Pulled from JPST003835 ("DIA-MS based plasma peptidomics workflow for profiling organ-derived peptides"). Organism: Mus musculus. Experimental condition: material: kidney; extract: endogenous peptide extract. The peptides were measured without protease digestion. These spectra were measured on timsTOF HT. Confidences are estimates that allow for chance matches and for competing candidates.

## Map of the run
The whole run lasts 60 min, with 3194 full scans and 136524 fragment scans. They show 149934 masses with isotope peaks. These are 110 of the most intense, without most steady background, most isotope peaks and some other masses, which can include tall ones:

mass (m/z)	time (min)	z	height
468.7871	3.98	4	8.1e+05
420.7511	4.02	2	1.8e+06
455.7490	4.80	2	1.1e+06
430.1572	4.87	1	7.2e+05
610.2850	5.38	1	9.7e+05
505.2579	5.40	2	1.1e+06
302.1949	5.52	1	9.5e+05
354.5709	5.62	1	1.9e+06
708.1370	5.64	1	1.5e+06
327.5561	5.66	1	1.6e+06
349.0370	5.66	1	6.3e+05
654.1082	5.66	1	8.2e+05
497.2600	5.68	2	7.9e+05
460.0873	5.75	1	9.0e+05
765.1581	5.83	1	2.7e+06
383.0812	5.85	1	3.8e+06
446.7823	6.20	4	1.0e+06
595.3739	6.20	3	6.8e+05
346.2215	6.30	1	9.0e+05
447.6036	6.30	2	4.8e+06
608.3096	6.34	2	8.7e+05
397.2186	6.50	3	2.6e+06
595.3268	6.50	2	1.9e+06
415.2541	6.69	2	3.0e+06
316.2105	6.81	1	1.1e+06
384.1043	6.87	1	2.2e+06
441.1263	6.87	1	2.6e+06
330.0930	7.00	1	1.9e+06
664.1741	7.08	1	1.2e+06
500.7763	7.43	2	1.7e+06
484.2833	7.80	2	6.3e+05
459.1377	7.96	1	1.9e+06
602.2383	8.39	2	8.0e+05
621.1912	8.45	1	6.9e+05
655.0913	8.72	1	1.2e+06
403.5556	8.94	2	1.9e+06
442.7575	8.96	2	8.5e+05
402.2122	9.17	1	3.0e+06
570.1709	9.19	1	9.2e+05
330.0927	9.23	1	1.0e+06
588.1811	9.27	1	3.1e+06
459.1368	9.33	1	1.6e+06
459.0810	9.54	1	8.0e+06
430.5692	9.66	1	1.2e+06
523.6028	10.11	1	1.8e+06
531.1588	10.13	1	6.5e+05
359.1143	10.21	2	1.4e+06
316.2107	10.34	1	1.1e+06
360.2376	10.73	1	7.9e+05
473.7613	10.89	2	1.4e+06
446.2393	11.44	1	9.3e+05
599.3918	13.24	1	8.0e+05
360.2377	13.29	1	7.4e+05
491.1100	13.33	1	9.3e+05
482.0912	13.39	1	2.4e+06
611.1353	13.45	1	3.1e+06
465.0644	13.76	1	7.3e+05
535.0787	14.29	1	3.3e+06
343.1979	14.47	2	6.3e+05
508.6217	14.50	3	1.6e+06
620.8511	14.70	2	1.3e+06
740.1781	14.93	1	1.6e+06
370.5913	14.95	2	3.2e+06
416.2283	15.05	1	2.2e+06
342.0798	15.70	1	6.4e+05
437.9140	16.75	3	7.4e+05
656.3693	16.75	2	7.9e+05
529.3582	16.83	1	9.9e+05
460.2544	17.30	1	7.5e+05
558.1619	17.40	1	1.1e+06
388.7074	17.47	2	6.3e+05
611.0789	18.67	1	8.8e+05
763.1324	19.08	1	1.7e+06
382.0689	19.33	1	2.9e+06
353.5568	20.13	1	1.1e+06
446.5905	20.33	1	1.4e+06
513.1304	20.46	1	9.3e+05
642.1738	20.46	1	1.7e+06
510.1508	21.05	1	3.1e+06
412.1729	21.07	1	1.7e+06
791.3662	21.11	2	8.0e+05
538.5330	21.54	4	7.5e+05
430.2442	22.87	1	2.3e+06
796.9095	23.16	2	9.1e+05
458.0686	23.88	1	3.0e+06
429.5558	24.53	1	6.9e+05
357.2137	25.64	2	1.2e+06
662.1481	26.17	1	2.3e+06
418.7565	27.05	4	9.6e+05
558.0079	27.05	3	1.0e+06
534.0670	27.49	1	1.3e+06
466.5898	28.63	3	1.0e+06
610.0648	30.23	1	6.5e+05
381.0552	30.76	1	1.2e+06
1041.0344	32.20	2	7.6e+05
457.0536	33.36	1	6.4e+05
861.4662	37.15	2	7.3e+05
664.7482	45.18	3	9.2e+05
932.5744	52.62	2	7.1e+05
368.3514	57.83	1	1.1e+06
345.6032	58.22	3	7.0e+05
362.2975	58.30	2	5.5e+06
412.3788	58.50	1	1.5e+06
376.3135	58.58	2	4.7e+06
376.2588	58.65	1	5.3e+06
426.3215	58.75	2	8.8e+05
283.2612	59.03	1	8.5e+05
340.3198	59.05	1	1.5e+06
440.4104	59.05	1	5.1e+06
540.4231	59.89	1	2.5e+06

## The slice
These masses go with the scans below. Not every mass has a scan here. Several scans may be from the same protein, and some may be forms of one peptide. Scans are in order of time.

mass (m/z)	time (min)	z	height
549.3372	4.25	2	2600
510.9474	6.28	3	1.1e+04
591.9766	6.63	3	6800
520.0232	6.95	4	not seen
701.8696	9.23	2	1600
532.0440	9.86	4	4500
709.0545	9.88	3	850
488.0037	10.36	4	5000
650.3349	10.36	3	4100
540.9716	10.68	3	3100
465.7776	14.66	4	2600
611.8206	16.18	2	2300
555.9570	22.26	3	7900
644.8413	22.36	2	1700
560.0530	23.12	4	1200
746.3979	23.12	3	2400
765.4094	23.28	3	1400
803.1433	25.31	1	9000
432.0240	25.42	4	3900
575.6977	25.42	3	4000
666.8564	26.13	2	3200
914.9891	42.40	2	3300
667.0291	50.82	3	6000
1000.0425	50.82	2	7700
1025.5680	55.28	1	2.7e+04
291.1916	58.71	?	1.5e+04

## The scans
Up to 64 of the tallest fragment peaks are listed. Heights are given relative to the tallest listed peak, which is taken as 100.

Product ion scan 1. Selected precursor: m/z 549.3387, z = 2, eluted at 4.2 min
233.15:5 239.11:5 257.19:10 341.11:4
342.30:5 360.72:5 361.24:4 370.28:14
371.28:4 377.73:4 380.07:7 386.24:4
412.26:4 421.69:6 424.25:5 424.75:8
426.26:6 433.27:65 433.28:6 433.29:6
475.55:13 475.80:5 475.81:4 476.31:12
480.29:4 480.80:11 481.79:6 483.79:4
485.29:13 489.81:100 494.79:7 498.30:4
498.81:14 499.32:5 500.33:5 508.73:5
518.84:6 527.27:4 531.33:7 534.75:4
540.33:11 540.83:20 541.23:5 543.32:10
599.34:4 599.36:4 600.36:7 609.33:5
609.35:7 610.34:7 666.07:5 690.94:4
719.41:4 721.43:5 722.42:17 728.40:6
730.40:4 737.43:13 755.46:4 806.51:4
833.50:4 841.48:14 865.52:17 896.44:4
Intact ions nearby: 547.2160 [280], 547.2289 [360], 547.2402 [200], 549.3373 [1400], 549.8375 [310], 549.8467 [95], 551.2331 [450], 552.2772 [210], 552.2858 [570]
Rank 1: KKIETHKLT
Reliability: very strong, 99%
Protein: Microtubule-associated protein tau (Mapt, P10637)
Marked peaks: 233.15 (y2) | 239.11 (int TH) | 361.24 (y3) | 370.28 (b3) | 424.25 (b7-H2O^2) | 424.75 (b7-NH3^2) | 433.27 (b7^2) | 480.29 (y4-H2O) | 480.80 (b8-H2O^2) | 485.29 (y8^2) | 489.81 (b8^2) | 498.30 (y4) | 499.32 (b4) | 540.33 (prec-H2O^2) | 540.83 (prec-NH3^2) | 599.36 (y5) | 600.36 (b5) | 719.41 (b6-H2O) | 728.40 (y6) | 737.43 (b6) | 841.48 (y7) | 865.52 (b7)

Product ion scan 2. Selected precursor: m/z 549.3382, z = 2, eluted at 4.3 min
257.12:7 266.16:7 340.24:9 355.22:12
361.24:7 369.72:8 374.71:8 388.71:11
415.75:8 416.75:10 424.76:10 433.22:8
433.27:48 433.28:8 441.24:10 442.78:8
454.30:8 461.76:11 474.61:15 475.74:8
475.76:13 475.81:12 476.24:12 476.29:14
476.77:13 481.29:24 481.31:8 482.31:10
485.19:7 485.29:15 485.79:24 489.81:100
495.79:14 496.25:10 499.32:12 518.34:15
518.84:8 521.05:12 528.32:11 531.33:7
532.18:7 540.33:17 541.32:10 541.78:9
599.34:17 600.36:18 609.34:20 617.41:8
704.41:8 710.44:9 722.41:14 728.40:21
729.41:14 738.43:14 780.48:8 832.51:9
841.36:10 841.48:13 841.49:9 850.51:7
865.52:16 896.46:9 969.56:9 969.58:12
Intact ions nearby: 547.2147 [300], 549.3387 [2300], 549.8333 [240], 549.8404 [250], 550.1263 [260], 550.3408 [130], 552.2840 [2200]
The same precursor as scan 1 and at about the same time. The peaks in common include scan 1's b7, b7^2, b8^2, y3, y5, y6, y7 and y8^2.
Rank 1: KKIETHKLT
Reliability: very strong, 99%
Protein: Microtubule-associated protein tau (Mapt, P10637)
Marked peaks: 266.16 (int HK) | 361.24 (y3) | 424.76 (b7-NH3^2) | 433.27 (b7^2) | 476.77 (y8-NH3^2) | 481.29 (b8-NH3^2) | 481.31 (b4-H2O) | 485.29 (y8^2) | 489.81 (b8^2) | 496.25 (int ETHK) | 499.32 (b4) | 540.33 (prec-H2O^2) | 599.34 (y5) | 600.36 (b5) | 728.40 (y6) | 841.48 (y7) | 865.52 (b7) | 969.58 (y8)

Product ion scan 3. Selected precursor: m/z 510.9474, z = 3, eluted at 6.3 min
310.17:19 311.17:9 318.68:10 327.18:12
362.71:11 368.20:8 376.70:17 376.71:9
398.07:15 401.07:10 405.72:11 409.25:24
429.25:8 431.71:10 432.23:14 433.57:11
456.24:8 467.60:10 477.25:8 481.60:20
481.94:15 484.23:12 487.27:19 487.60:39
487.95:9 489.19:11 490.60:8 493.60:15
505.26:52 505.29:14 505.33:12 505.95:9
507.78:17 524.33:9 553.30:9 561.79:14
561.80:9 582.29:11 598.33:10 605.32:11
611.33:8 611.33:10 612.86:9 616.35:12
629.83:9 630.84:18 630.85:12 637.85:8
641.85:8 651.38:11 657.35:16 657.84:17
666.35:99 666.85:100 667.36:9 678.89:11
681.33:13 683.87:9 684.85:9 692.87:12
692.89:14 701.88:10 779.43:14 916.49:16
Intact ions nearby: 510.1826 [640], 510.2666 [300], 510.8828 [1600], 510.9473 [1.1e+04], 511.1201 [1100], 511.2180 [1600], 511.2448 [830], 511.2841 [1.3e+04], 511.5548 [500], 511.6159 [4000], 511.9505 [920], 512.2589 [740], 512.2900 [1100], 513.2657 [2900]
Rank 1: AKAKTDHGAEIVYK
Reliability: very strong, 99%
Protein: Microtubule-associated protein tau (Mapt, P10637)
Marked peaks: 310.17 (y2) | 368.20 (b7-NH3^2) | 376.70 (b7^2) | 409.25 (y3) | 432.23 (b9-NH3^2) | 487.27 (y13^3) | 505.26 (b10^2) | 553.30 (b11-NH3^2) | 561.80 (b11^2) | 611.33 (b12^2) | 630.84 (y11^2) | 651.38 (y5) | 657.35 (y12-H2O^2) | 657.84 (y12-NH3^2) | 666.35 (y12^2) | 666.85 (y12^2 M+1) | 683.87 (b13-H2O^2) | 692.87 (b13^2) | 779.43 (y7) | 916.49 (y8)

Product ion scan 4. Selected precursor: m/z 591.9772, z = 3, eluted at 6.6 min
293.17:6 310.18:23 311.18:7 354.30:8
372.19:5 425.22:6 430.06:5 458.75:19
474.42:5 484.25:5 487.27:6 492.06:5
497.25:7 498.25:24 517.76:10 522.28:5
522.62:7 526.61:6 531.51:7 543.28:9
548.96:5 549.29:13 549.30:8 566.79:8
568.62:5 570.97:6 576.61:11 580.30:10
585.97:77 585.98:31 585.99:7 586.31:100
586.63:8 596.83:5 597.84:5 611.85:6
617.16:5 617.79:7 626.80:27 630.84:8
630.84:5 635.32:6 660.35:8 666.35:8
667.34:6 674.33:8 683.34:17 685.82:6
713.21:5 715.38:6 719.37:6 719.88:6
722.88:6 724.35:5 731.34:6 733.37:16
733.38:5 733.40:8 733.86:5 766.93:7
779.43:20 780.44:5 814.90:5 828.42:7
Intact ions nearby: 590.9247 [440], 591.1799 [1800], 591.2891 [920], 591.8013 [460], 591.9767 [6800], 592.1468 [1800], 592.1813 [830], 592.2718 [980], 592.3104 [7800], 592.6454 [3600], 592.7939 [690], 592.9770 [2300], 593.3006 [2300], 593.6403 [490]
Relative to scan 3, this peptide measures about 243.09 Da heavier. The peaks in common include scan 3's y2, y7, y11^2, y12^2 and y13^3. Moved by the same mass, divided by the ion's charge: scan 3's b7^2 to 498.25 (b9^2 here), b10^2 to 626.80 (b12^2 here), b11^2 to 683.34 (b13^2 here).
Rank 1: ENAKAKTDHGAEIVYK
Reliability: very strong, 99%
Protein: Microtubule-associated protein tau (Mapt, P10637)
Marked peaks: 310.18 (y2) | 425.22 (b4-H2O) | 458.75 (y8^2) | 487.27 (y13^3) | 498.25 (b9^2) | 517.76 (b10-H2O^2) | 548.96 (y15^3) | 566.79 (y10^2) | 585.97 (prec-H2O^3) | 586.31 (prec-NH3^3) | 617.79 (b12-H2O^2) | 626.80 (b12^2) | 630.84 (y11^2) | 666.35 (y12^2) | 674.33 (b13-H2O^2) | 683.34 (b13^2) | 724.35 (b14-NH3^2) | 779.43 (y7)

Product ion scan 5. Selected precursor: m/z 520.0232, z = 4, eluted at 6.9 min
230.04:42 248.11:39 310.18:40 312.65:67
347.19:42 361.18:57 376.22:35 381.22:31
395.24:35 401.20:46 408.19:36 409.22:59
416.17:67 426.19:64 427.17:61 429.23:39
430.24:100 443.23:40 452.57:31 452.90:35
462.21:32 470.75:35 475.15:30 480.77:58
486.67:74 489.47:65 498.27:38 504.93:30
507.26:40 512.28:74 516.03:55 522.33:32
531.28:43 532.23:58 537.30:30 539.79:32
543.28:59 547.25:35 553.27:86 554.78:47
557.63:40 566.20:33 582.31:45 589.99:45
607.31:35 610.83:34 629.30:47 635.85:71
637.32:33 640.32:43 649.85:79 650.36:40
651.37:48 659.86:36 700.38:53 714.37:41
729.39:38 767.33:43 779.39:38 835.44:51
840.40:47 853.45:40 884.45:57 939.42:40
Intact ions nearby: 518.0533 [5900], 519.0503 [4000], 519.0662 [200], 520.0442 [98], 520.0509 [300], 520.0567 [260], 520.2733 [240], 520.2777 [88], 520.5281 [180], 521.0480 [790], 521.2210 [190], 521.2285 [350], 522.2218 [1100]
Rank 1: FRENAKAKTDHGAEIVYK
Reliability: strong, 90%
Protein: Microtubule-associated protein tau (Mapt, P10637)
Marked peaks: 310.18 (y2) | 381.22 (y7-H2O^2) | 409.22 (b7^2) | 452.57 (b12^3) | 452.90 (b12^3 M+1) | 507.26 (y9-H2O^2) | 522.33 (y4) | 651.37 (y5)

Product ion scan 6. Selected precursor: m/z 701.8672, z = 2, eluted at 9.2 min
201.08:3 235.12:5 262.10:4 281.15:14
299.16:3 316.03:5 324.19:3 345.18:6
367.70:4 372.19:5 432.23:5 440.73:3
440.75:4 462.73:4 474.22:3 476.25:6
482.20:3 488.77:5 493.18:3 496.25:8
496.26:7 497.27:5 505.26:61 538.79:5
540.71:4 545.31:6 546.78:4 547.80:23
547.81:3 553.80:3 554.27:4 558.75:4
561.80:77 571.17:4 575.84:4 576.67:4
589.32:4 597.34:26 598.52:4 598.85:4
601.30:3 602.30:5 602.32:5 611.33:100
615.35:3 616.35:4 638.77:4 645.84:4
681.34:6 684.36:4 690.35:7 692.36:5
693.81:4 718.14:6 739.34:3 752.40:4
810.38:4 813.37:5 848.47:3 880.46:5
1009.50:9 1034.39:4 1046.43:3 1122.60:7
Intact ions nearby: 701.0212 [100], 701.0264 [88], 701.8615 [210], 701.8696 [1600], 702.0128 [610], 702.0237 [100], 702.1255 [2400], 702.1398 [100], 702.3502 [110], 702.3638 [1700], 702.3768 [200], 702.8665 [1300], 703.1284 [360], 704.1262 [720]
Against scan 3, the neutral mass is about 128.10 Da lighter. The peaks in common include that scan's b10^2, b11^2 and b12^2. Moved by the same mass, divided by the ion's charge: scan 3's y3 to 281.15 (y2 here), y12^2 to 602.30 (y11^2 here).
Rank 1: AKAKTDHGAEIVY
Reliability: very strong, 99%
Protein: Microtubule-associated protein tau (Mapt, P10637)
Marked peaks: 281.15 (y2) | 367.70 (b7-H2O^2) | 440.73 (b9^2) | 496.25 (b10-H2O^2) | 505.26 (b10^2) | 561.80 (b11^2) | 597.34 (b6-H2O) | 602.30 (y11^2) | 602.32 (b12-H2O^2) | 611.33 (b12^2) | 615.35 (b6) | 752.40 (b7) | 880.46 (b9) | 1009.50 (b10) | 1122.60 (b11)

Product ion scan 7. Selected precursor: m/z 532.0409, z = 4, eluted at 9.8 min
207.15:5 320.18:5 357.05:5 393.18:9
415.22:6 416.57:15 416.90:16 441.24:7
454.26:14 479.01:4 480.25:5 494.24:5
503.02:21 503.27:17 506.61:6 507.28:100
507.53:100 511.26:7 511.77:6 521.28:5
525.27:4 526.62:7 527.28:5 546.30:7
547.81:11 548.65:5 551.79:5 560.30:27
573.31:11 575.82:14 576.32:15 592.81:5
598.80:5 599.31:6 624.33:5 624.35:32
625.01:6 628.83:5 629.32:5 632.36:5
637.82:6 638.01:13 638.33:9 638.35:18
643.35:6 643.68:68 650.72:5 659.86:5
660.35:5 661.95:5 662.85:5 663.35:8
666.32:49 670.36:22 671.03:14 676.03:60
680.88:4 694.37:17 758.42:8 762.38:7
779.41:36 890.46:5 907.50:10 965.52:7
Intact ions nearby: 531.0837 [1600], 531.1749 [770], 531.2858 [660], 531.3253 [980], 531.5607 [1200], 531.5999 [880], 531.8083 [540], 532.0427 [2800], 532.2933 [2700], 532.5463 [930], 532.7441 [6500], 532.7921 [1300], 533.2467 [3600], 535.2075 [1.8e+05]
Rank 1: VPGGGNKKIETHKLTFREN
Reliability: very strong, 99%
Protein: Microtubule-associated protein tau (Mapt, P10637)
Marked peaks: 454.26 (y7^2) | 507.28 (y18^4) | 507.53 (y18^4 M+1) | 511.26 (int PGGGNK) | 548.65 (y13^3) | 573.31 (y9^2) | 628.83 (y10-H2O^2) | 629.32 (y10-NH3^2) | 637.82 (y10^2) | 638.33 (y10^2 M+1) | 643.68 (y17^3) | 666.32 (y5) | 676.03 (y18^3) | 694.37 (y11^2) | 758.42 (y12^2) | 762.38 (y6-NH3) | 779.41 (y6) | 890.46 (y7-NH3) | 907.50 (y7)

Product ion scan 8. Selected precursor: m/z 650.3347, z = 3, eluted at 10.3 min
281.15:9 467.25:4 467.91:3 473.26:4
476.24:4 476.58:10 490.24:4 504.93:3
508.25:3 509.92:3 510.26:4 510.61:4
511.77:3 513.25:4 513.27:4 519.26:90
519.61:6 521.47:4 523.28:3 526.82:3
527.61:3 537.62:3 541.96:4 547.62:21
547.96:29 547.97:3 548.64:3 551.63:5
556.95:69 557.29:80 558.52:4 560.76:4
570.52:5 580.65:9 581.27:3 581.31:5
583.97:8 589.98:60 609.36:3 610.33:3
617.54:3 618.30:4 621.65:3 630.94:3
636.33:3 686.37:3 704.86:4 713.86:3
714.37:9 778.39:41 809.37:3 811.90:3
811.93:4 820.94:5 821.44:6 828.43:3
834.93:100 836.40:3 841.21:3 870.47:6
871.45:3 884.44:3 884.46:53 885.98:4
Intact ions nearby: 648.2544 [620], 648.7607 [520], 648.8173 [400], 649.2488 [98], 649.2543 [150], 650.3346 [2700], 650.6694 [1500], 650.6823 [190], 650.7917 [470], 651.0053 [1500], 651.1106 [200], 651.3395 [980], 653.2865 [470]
Compared with scan 6, this peptide measures about 546.26 Da heavier. Shared peaks include that scan's y2. Moved by the same mass, divided by the ion's charge: scan 6's b9^2 to 713.86 (b13^2 here), b10^2 to 778.39 (b14^2 here), b11^2 to 834.93 (b15^2 here), b12^2 to 884.46 (b16^2 here).
Rank 1: FRENAKAKTDHGAEIVY
Reliability: strong, 90%
Protein: Microtubule-associated protein tau (Mapt, P10637)
Marked peaks: 281.15 (y2) | 473.26 (b8^2) | 523.28 (y4) | 581.31 (b10^2) | 618.30 (b5) | 704.86 (b13-H2O^2) | 713.86 (b13^2) | 778.39 (b14^2) | 834.93 (b15^2) | 884.46 (b16^2)

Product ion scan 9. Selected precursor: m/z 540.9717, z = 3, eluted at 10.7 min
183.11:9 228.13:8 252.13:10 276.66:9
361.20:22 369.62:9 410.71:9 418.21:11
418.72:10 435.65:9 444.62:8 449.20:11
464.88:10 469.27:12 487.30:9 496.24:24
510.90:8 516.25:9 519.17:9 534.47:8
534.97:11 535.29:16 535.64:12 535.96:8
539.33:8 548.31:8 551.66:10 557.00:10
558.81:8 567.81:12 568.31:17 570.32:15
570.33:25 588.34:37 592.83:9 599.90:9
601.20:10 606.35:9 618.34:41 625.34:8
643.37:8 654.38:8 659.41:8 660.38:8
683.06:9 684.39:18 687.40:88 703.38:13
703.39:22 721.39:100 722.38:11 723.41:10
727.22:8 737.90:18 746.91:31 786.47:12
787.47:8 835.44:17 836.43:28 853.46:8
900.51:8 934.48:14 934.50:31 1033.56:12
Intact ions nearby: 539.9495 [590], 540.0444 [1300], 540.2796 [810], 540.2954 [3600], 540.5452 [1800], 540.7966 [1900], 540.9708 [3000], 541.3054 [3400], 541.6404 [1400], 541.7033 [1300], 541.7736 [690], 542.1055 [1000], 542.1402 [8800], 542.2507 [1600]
Rank 1: KSAVTTVVNPKYEGK
Reliability: very strong, 99%
Protein: Integrin beta-1 (Itgb1, P09055)
Marked peaks: 361.20 (y6^2) | 418.21 (y7^2) | 469.27 (b5-H2O) | 487.30 (b5) | 496.24 (y4) | 534.97 (prec-H2O^3) | 535.29 (prec-NH3^3) | 558.81 (y10-H2O^2) | 567.81 (y10^2) | 570.32 (b6-H2O) | 588.34 (b6) | 618.34 (y11^2) | 659.41 (a7) | 687.40 (b7) | 703.38 (y6-H2O) | 703.39 (y13^2) | 721.39 (y6) | 737.90 (b14^2) | 746.91 (y14^2) | 786.47 (b8) | 835.44 (y7) | 900.51 (b9) | 934.50 (y8) | 1033.56 (y9)

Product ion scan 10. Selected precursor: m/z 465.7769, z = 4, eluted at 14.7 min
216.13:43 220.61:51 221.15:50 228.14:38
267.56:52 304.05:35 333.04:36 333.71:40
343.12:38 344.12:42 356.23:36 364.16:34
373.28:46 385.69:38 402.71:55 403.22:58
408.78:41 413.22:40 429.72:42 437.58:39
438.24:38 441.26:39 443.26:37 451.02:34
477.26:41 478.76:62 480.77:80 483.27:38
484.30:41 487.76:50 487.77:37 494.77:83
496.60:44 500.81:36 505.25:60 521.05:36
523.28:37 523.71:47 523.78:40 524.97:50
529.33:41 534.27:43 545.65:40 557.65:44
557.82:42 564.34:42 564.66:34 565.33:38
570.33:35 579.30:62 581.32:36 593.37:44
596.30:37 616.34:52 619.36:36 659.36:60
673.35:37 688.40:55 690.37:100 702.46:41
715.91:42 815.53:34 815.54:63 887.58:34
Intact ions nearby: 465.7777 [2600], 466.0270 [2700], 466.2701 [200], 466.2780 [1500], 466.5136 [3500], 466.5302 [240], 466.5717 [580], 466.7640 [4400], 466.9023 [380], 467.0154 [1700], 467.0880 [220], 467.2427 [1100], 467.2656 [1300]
Rank 1: GINRAYGKNALSKNLLK
Reliability: strong, 90%
Protein: Methylglutaconyl-CoA hydratase, mitochondrial (Auh, Q9JLZ3)
Marked peaks: 373.28 (y3) | 441.26 (b4) | 478.76 (b9-H2O^2) | 487.76 (b9^2) | 496.60 (b14^3) | 500.81 (y9^2) | 523.28 (b10^2) | 523.78 (b10^2 M+1) | 593.37 (y11^2) | 702.46 (y6) | 815.54 (y7)

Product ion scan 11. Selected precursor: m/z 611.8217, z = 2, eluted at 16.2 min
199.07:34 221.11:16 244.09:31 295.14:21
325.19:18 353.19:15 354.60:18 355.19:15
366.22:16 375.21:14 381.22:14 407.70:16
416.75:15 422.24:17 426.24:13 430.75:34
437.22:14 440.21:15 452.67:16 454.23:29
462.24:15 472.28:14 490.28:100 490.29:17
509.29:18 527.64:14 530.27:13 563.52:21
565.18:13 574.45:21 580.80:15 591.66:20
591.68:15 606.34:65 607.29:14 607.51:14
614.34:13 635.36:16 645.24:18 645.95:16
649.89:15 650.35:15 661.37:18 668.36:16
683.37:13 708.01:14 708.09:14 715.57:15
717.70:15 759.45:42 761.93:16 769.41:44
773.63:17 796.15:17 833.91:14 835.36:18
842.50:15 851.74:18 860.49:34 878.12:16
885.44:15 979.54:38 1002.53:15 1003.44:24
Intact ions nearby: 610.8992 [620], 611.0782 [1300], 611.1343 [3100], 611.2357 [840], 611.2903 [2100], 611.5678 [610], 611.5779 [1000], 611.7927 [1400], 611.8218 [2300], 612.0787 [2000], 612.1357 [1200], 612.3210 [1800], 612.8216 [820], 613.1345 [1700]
Rank 1: ENPIYKSAVTT
Reliability: strong, 90%
Protein: Integrin beta-1 (Itgb1, P09055)
Marked peaks: 244.09 (b2) | 426.24 (a4) | 454.23 (b4) | 490.28 (y9^2) | 606.34 (y6) | 769.41 (y7) | 885.44 (b8-H2O) | 979.54 (y9) | 1002.53 (b9)

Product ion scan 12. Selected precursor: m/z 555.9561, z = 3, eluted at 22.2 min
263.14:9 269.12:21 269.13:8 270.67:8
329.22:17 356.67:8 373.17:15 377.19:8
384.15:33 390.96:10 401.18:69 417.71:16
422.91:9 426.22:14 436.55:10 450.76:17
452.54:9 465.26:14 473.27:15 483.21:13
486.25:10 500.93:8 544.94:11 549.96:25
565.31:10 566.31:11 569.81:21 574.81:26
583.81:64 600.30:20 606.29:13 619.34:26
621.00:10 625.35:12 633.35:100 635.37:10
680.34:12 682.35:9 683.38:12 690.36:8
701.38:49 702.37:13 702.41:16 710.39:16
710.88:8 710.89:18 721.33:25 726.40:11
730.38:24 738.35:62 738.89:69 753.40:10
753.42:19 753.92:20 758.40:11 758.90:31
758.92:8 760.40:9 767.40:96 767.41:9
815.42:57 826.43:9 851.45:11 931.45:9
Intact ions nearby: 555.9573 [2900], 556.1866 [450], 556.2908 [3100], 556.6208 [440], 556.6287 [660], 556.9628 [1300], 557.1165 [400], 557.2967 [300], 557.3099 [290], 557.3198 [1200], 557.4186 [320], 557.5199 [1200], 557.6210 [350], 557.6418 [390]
Rank 1: SKIGSLDNITHVPGGGN
Reliability: very strong, 99%
Protein: Microtubule-associated protein tau (Mapt, P10637)
Marked peaks: 329.22 (b3) | 373.17 (int GSLD) | 384.15 (y5-NH3) | 401.18 (y5) | 417.71 (y9-NH3^2) | 426.22 (y9^2) | 473.27 (b5) | 483.21 (y6-NH3) | 549.96 (prec-H2O^3) | 574.81 (b11-H2O^2) | 583.81 (b11^2) | 633.35 (b12^2) | 683.38 (b7-H2O) | 701.38 (b7) | 710.39 (b14^2) | 710.89 (b14^2 M+1) | 721.33 (y8-NH3) | 730.38 (b15-NH3^2) | 738.35 (y8) | 738.89 (b15^2) | 758.40 (b16-H2O^2) | 758.90 (b16-NH3^2) | 767.40 (b16^2) | 815.42 (b8) | 851.45 (y9)

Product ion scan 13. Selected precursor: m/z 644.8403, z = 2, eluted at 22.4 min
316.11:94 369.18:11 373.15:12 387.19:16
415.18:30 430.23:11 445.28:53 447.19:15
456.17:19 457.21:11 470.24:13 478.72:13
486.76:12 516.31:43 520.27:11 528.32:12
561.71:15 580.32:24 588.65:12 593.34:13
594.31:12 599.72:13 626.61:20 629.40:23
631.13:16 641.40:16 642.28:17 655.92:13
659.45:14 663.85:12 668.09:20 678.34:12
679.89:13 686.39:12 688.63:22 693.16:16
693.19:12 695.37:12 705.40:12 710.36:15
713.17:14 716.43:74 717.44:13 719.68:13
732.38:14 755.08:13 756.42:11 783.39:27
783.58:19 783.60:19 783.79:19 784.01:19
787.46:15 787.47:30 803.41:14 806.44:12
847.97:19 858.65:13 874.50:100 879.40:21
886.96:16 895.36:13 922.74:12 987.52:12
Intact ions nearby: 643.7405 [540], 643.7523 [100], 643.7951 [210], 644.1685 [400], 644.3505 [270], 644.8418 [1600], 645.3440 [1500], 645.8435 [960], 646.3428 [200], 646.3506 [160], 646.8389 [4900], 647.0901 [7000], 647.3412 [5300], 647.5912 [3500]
Rank 1: ADEVSASLAKQGL
Reliability: very strong, 99%
Protein: Microtubule-associated protein tau (Mapt, P10637)
Marked peaks: 316.11 (b3) | 415.18 (b4) | 445.28 (y4) | 486.76 (b10^2) | 516.31 (y5) | 629.40 (y6) | 642.28 (b7-H2O) | 716.43 (y7) | 787.47 (y8) | 874.50 (y9)

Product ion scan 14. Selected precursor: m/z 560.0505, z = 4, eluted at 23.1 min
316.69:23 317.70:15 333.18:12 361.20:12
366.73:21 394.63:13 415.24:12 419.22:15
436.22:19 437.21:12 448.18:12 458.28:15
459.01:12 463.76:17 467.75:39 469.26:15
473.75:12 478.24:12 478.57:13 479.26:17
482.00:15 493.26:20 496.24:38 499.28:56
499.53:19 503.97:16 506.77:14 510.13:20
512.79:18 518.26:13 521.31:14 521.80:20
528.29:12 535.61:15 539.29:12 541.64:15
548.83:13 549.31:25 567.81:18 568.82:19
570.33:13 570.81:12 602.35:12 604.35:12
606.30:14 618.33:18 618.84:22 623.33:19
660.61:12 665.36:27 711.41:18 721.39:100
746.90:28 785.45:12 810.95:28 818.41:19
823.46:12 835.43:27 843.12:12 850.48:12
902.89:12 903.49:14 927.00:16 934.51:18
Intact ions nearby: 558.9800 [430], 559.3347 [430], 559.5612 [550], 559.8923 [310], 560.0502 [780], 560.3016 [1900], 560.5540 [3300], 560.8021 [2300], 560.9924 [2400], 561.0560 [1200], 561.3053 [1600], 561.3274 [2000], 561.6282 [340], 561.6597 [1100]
Against scan 9, this peptide measures about 616.28 Da heavier. Recurring here: that scan's y4, y6, y6^2, y7, y8, y10^2, y11^2 and y14^2.
Rank 1: ENPIYKSAVTTVVNPKYEGK
Reliability: very strong, 99%
Protein: Integrin beta-1 (Itgb1, P09055)
Marked peaks: 333.18 (y3) | 361.20 (y6^2) | 436.22 (b4-H2O) | 437.21 (b4-NH3) | 467.75 (y8^2) | 469.26 (y13^3) | 496.24 (y4) | 499.28 (y18^4) | 499.53 (y18^4 M+1) | 567.81 (y10^2) | 618.33 (y11^2) | 618.84 (y11^2 M+1) | 665.36 (y18^3) | 721.39 (y6) | 746.90 (y14^2) | 810.95 (y15^2) | 818.41 (y7-NH3) | 835.43 (y7) | 934.51 (y8)

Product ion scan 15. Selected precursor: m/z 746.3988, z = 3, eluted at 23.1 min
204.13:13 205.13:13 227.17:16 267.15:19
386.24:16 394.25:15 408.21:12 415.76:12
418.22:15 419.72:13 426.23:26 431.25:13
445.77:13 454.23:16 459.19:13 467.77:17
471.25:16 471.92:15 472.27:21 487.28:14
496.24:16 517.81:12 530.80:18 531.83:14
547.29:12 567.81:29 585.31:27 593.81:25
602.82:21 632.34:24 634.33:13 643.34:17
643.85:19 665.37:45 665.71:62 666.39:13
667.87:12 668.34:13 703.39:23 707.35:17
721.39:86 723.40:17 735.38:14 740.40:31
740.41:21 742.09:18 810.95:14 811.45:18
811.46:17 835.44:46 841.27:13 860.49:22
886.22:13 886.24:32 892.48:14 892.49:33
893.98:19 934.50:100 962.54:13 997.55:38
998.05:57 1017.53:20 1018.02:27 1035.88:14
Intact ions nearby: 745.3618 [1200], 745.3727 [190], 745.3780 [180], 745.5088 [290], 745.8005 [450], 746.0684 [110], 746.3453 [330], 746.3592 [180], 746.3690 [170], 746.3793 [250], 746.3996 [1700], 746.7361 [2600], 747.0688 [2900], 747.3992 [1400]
The same neutral mass as scan 14, in a different charge state and at about the same time. Recurring here: scan 14's y4, y6, y7, y8, y10^2, y15^2 and y18^3.
Rank 1: ENPIYKSAVTTVVNPKYEGK
Reliability: very strong, 99%
Protein: Integrin beta-1 (Itgb1, P09055)
Marked peaks: 386.24 (int KSAV) | 408.21 (b7-NH3^2) | 418.22 (y7^2) | 426.23 (a4) | 454.23 (b4) | 496.24 (y4) | 567.81 (y10^2) | 593.81 (b11-H2O^2) | 602.82 (b11^2) | 643.34 (b12-H2O^2) | 643.85 (b12-NH3^2) | 665.37 (y18^3) | 665.71 (y18^3 M+1) | 667.87 (y12^2) | 703.39 (y13^2) | 721.39 (y6) | 740.40 (prec-H2O^3) | 810.95 (y15^2) | 811.46 (y15^2 M+1) | 835.44 (y7) | 892.48 (y16^2) | 934.50 (y8) | 997.55 (y18^2) | 998.05 (y18^2 M+1) | 1017.53 (b18^2) | 1018.02 (b18^2 M+1)

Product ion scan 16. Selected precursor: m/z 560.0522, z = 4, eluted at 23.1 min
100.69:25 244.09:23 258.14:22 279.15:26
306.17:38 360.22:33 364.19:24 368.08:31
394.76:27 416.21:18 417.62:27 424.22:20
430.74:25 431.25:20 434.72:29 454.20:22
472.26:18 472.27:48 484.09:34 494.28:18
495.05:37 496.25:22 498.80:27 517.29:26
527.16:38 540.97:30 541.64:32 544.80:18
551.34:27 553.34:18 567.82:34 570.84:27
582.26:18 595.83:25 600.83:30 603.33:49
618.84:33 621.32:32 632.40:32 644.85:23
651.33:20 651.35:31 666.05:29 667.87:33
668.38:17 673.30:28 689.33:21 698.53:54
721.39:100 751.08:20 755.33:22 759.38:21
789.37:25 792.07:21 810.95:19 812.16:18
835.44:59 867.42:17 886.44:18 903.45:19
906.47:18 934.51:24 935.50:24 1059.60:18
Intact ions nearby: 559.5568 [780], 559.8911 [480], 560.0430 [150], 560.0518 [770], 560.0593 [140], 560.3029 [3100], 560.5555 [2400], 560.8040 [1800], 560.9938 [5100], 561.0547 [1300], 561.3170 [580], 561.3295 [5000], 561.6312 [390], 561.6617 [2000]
Same neutral mass as scan 15, in a different charge state and at about the same time. The peaks in common include that scan's y4, y6, y7, y8, y10^2, y12^2 and y15^2.
Rank 1: ENPIYKSAVTTVVNPKYEGK
Reliability: strong, 90%
Protein: Integrin beta-1 (Itgb1, P09055)
Marked peaks: 244.09 (b2) | 279.15 (y7^3) | 364.19 (b6-H2O^2) | 496.25 (y4) | 517.29 (y9^2) | 540.97 (y15^3) | 567.82 (y10^2) | 667.87 (y12^2) | 721.39 (y6) | 810.95 (y15^2) | 835.44 (y7) | 886.44 (b8-NH3) | 903.45 (b8) | 934.51 (y8)

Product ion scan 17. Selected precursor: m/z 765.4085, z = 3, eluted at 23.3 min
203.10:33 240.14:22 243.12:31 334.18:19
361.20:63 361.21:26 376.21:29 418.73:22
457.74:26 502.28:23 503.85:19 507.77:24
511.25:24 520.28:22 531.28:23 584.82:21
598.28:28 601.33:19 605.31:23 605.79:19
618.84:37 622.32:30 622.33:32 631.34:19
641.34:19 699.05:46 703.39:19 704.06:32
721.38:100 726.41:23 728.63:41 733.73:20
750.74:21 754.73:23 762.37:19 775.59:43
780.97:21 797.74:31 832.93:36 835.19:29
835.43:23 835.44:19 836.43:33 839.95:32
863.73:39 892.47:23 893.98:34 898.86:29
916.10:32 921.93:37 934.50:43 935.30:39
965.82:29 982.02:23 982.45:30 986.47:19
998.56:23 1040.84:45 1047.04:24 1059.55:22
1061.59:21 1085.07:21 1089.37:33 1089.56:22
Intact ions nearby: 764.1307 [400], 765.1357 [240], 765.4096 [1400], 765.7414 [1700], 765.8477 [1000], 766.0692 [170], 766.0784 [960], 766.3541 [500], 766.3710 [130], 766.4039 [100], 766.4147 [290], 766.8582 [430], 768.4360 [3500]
Compared with scan 16, the neutral mass is about 57.02 Da heavier. The peaks in common include scan 16's y6, y7 and y8.
Rank 1: GENPIYKSAVTTVVNPKYEGK
Reliability: strong, 90%
Protein: Integrin beta-1 (Itgb1, P09055)
Marked peaks: 361.20 (y6^2) | 511.25 (b5) | 622.32 (b12-H2O^2) | 703.39 (y13^2) | 721.38 (y6) | 835.43 (y7) | 892.47 (y16^2) | 934.50 (y8) | 1059.55 (b10)

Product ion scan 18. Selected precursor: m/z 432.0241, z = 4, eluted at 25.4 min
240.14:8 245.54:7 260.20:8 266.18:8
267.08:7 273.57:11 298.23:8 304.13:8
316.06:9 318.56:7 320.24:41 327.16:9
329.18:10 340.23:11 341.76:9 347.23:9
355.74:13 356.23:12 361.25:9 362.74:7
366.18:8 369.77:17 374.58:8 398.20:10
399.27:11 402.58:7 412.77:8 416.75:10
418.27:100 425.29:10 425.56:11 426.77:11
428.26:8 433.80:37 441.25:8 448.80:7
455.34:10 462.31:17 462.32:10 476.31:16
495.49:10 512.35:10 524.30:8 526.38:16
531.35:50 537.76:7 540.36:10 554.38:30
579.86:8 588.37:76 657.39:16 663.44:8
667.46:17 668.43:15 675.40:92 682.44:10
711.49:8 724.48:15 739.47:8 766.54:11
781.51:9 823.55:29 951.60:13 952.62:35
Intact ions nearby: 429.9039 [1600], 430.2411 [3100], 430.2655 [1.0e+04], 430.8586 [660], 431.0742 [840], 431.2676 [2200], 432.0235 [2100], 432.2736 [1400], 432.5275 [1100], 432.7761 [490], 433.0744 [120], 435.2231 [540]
Rank 1: VKRVAIVGAGVSGLASIK
Reliability: very strong, 99%
Protein: Flavin-containing monooxygenase 1 (Fmo1, P50285)
Marked peaks: 260.20 (y2) | 266.18 (y5^2) | 329.18 (int SGLA) | 347.23 (y3) | 418.27 (y4) | 476.31 (b10^2) | 526.38 (a5) | 531.35 (y5) | 554.38 (b5) | 588.37 (y6) | 657.39 (y7-H2O) | 667.46 (b6) | 675.40 (y7) | 766.54 (b7) | 823.55 (b8) | 951.60 (b10)

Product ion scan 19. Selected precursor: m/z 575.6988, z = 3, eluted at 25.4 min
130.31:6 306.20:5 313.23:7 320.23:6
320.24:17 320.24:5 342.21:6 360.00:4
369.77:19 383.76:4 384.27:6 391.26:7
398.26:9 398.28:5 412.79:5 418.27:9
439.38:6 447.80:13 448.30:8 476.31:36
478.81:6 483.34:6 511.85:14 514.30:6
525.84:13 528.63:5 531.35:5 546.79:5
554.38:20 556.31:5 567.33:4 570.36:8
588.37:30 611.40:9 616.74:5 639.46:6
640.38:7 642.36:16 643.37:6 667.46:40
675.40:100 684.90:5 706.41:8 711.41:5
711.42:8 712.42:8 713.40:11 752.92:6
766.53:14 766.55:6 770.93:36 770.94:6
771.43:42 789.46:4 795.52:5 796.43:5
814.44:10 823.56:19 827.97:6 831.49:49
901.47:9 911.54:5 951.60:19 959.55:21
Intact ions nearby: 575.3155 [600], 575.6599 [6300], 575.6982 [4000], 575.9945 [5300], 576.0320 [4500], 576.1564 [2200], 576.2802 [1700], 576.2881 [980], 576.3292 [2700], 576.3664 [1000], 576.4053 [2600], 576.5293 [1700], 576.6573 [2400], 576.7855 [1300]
The same neutral mass as scan 18, at another charge and at about the same time. Recurring here: scan 18's b7, b8, b10, b10^2, y4, y5, y6 and y7.
Rank 1: VKRVAIVGAGVSGLASIK
Reliability: very strong, 99%
Protein: Flavin-containing monooxygenase 1 (Fmo1, P50285)
Marked peaks: 384.27 (b3) | 418.27 (y4) | 447.80 (b9^2) | 476.31 (b10^2) | 483.34 (b4) | 525.84 (b11^2) | 531.35 (y5) | 554.38 (b5) | 570.36 (y6-H2O) | 588.37 (y6) | 667.46 (b6) | 675.40 (y7) | 766.53 (b7) | 823.56 (b8) | 831.49 (y9) | 951.60 (b10) | 959.55 (y11)
Probable co-eluting peptide: ALEQRILSTAQRPLE [z=3] - 642.36 (y5) | 711.42 (b6) | 713.40 (y6) | 814.44 (y7) | 901.47 (y8)

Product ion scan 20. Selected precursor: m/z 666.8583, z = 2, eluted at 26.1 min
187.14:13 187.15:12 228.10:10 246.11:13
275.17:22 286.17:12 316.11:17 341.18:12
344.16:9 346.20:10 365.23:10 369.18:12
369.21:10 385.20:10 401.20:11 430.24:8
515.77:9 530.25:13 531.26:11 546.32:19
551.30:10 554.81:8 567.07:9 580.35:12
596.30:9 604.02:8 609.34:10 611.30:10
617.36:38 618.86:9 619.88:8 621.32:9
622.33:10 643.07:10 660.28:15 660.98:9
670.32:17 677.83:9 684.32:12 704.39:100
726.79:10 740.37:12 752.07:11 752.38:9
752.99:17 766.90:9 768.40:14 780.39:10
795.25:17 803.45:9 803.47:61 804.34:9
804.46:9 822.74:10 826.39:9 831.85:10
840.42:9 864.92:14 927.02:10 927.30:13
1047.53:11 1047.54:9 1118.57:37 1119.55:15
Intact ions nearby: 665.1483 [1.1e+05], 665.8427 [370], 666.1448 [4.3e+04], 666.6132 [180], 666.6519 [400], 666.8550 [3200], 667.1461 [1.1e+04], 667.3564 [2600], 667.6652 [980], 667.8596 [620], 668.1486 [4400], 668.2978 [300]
Rank 1: TLADEVSASLAKQ
Reliability: very strong, 99%
Protein: Microtubule-associated protein tau (Mapt, P10637)
Marked peaks: 187.15 (a2) | 228.10 (int SAS-H2O) | 246.11 (int SAS) | 275.17 (y2) | 286.17 (b3) | 346.20 (y3) | 401.20 (b4) | 515.77 (y10-NH3^2) | 530.25 (b5) | 546.32 (y5) | 611.30 (b6-H2O) | 617.36 (y6) | 704.39 (y7) | 803.47 (y8) | 1047.53 (y10) | 1118.57 (y11)

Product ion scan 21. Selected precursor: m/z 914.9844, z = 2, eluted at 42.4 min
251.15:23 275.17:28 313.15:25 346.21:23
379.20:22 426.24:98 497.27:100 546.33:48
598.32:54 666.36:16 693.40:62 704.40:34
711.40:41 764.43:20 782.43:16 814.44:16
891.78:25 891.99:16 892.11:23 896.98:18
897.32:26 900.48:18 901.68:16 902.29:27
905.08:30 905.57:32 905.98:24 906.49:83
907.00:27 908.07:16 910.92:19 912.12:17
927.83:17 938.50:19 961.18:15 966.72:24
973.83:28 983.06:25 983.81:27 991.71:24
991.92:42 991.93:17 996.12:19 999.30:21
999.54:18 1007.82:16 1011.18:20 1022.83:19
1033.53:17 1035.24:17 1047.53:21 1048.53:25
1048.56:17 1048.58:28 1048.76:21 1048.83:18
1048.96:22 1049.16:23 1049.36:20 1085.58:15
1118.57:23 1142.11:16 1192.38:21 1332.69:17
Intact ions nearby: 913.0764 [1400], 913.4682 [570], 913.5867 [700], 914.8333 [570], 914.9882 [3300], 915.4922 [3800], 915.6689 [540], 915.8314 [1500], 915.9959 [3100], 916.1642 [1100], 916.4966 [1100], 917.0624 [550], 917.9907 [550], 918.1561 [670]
Against scan 20, the neutral mass is about 496.25 Da heavier. The peaks in common include scan 20's y2, y3, y5, y7, y10 and y11. Shifted by that mass: scan 20's b3 to 782.43 (b8 here).
Rank 1: SPQLATLADEVSASLAKQ
Reliability: very strong, 99%
Protein: Microtubule-associated protein tau (Mapt, P10637)
Marked peaks: 275.17 (y2) | 313.15 (b3) | 346.21 (y3) | 426.24 (b4) | 497.27 (b5) | 546.33 (y5) | 598.32 (b6) | 693.40 (b7-H2O) | 704.40 (y7) | 711.40 (b7) | 764.43 (b8-H2O) | 782.43 (b8) | 814.44 (y16-NH3^2) | 905.98 (prec-H2O^2) | 906.49 (prec-NH3^2) | 1047.53 (y10) | 1048.53 (y10 M+1) | 1118.57 (y11) | 1332.69 (y13)

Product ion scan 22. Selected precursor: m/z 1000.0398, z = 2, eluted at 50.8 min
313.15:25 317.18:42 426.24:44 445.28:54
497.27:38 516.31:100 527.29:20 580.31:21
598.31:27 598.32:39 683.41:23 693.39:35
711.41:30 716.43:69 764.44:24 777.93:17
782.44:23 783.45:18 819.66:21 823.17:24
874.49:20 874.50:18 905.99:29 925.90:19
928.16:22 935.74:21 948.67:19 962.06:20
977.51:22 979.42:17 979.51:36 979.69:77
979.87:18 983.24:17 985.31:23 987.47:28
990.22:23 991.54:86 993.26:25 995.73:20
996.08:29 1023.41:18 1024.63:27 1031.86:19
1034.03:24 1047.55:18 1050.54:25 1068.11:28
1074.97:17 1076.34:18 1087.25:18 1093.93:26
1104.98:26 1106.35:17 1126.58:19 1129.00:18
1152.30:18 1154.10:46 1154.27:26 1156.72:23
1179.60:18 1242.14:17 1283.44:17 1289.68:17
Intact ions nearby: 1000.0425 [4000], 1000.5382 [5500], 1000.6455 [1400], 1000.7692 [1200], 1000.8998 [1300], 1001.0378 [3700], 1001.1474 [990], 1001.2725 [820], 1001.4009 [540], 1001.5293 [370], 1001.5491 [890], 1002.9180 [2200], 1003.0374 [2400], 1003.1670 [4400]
Relative to scan 21, this peptide measures about 170.11 Da heavier. Recurring here: scan 21's b3, b4, b5, b6, b7 and b8. Shifted by that mass: that scan's y2 to 445.28 (y4 here), y3 to 516.31 (y5 here), y5 to 716.43 (y7 here), y7 to 874.50 (y9 here).
Rank 1: SPQLATLADEVSASLAKQGL
Reliability: very strong, 99%
Protein: Microtubule-associated protein tau (Mapt, P10637)
Marked peaks: 313.15 (b3) | 317.18 (y3) | 426.24 (b4) | 445.28 (y4) | 497.27 (b5) | 516.31 (y5) | 580.31 (b6-H2O) | 598.32 (b6) | 683.41 (a7) | 693.39 (b7-H2O) | 711.41 (b7) | 716.43 (y7) | 764.44 (b8-H2O) | 782.44 (b8) | 874.50 (y9) | 905.99 (b18^2) | 991.54 (prec-NH3^2)

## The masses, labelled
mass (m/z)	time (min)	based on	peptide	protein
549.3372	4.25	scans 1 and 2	KKIETHKLT	Mapt
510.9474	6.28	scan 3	AKAKTDHGAEIVYK	Mapt
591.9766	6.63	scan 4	ENAKAKTDHGAEIVYK	Mapt
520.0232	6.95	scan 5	FRENAKAKTDHGAEIVYK	Mapt
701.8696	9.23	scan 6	AKAKTDHGAEIVY	Mapt
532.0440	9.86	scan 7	VPGGGNKKIETHKLTFREN	Mapt
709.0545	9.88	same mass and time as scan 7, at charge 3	VPGGGNKKIETHKLTFREN	Mapt
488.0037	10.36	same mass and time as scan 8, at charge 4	FRENAKAKTDHGAEIVY	Mapt
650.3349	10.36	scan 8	FRENAKAKTDHGAEIVY	Mapt
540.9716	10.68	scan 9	KSAVTTVVNPKYEGK	Itgb1
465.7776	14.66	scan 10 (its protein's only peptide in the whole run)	GINRAYGKNALSKNLLK	Auh (rests on one peptide)
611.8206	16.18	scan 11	ENPIYKSAVTT	Itgb1
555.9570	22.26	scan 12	SKIGSLDNITHVPGGGN	Mapt
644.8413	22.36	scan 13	ADEVSASLAKQGL	Mapt
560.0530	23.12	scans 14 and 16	ENPIYKSAVTTVVNPKYEGK	Itgb1
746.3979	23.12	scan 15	ENPIYKSAVTTVVNPKYEGK	Itgb1
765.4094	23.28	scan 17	GENPIYKSAVTTVVNPKYEGK	Itgb1
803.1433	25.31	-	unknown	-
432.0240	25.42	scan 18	VKRVAIVGAGVSGLASIK	Fmo1
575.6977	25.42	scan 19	VKRVAIVGAGVSGLASIK	Fmo1
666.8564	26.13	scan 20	TLADEVSASLAKQ	Mapt
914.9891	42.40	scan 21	SPQLATLADEVSASLAKQ	Mapt
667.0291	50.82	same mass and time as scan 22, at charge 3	SPQLATLADEVSASLAKQGL	Mapt
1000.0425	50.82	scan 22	SPQLATLADEVSASLAKQGL	Mapt
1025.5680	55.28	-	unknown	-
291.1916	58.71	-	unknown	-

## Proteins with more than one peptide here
- Scans 1, 2, 3, 4, 5, 6, 7, 8, 12, 13, 20, 21 and 22: 12 peptides of Microtubule-associated protein tau (Mapt, P10637). These scans cover residues 644-687 and 714-733 of its 733 residues.
- Scans 9, 11, 14, 15, 16 and 17: 4 peptides of Integrin beta-1 (Itgb1, P09055). These scans cover residues 778-798 of its 798 residues.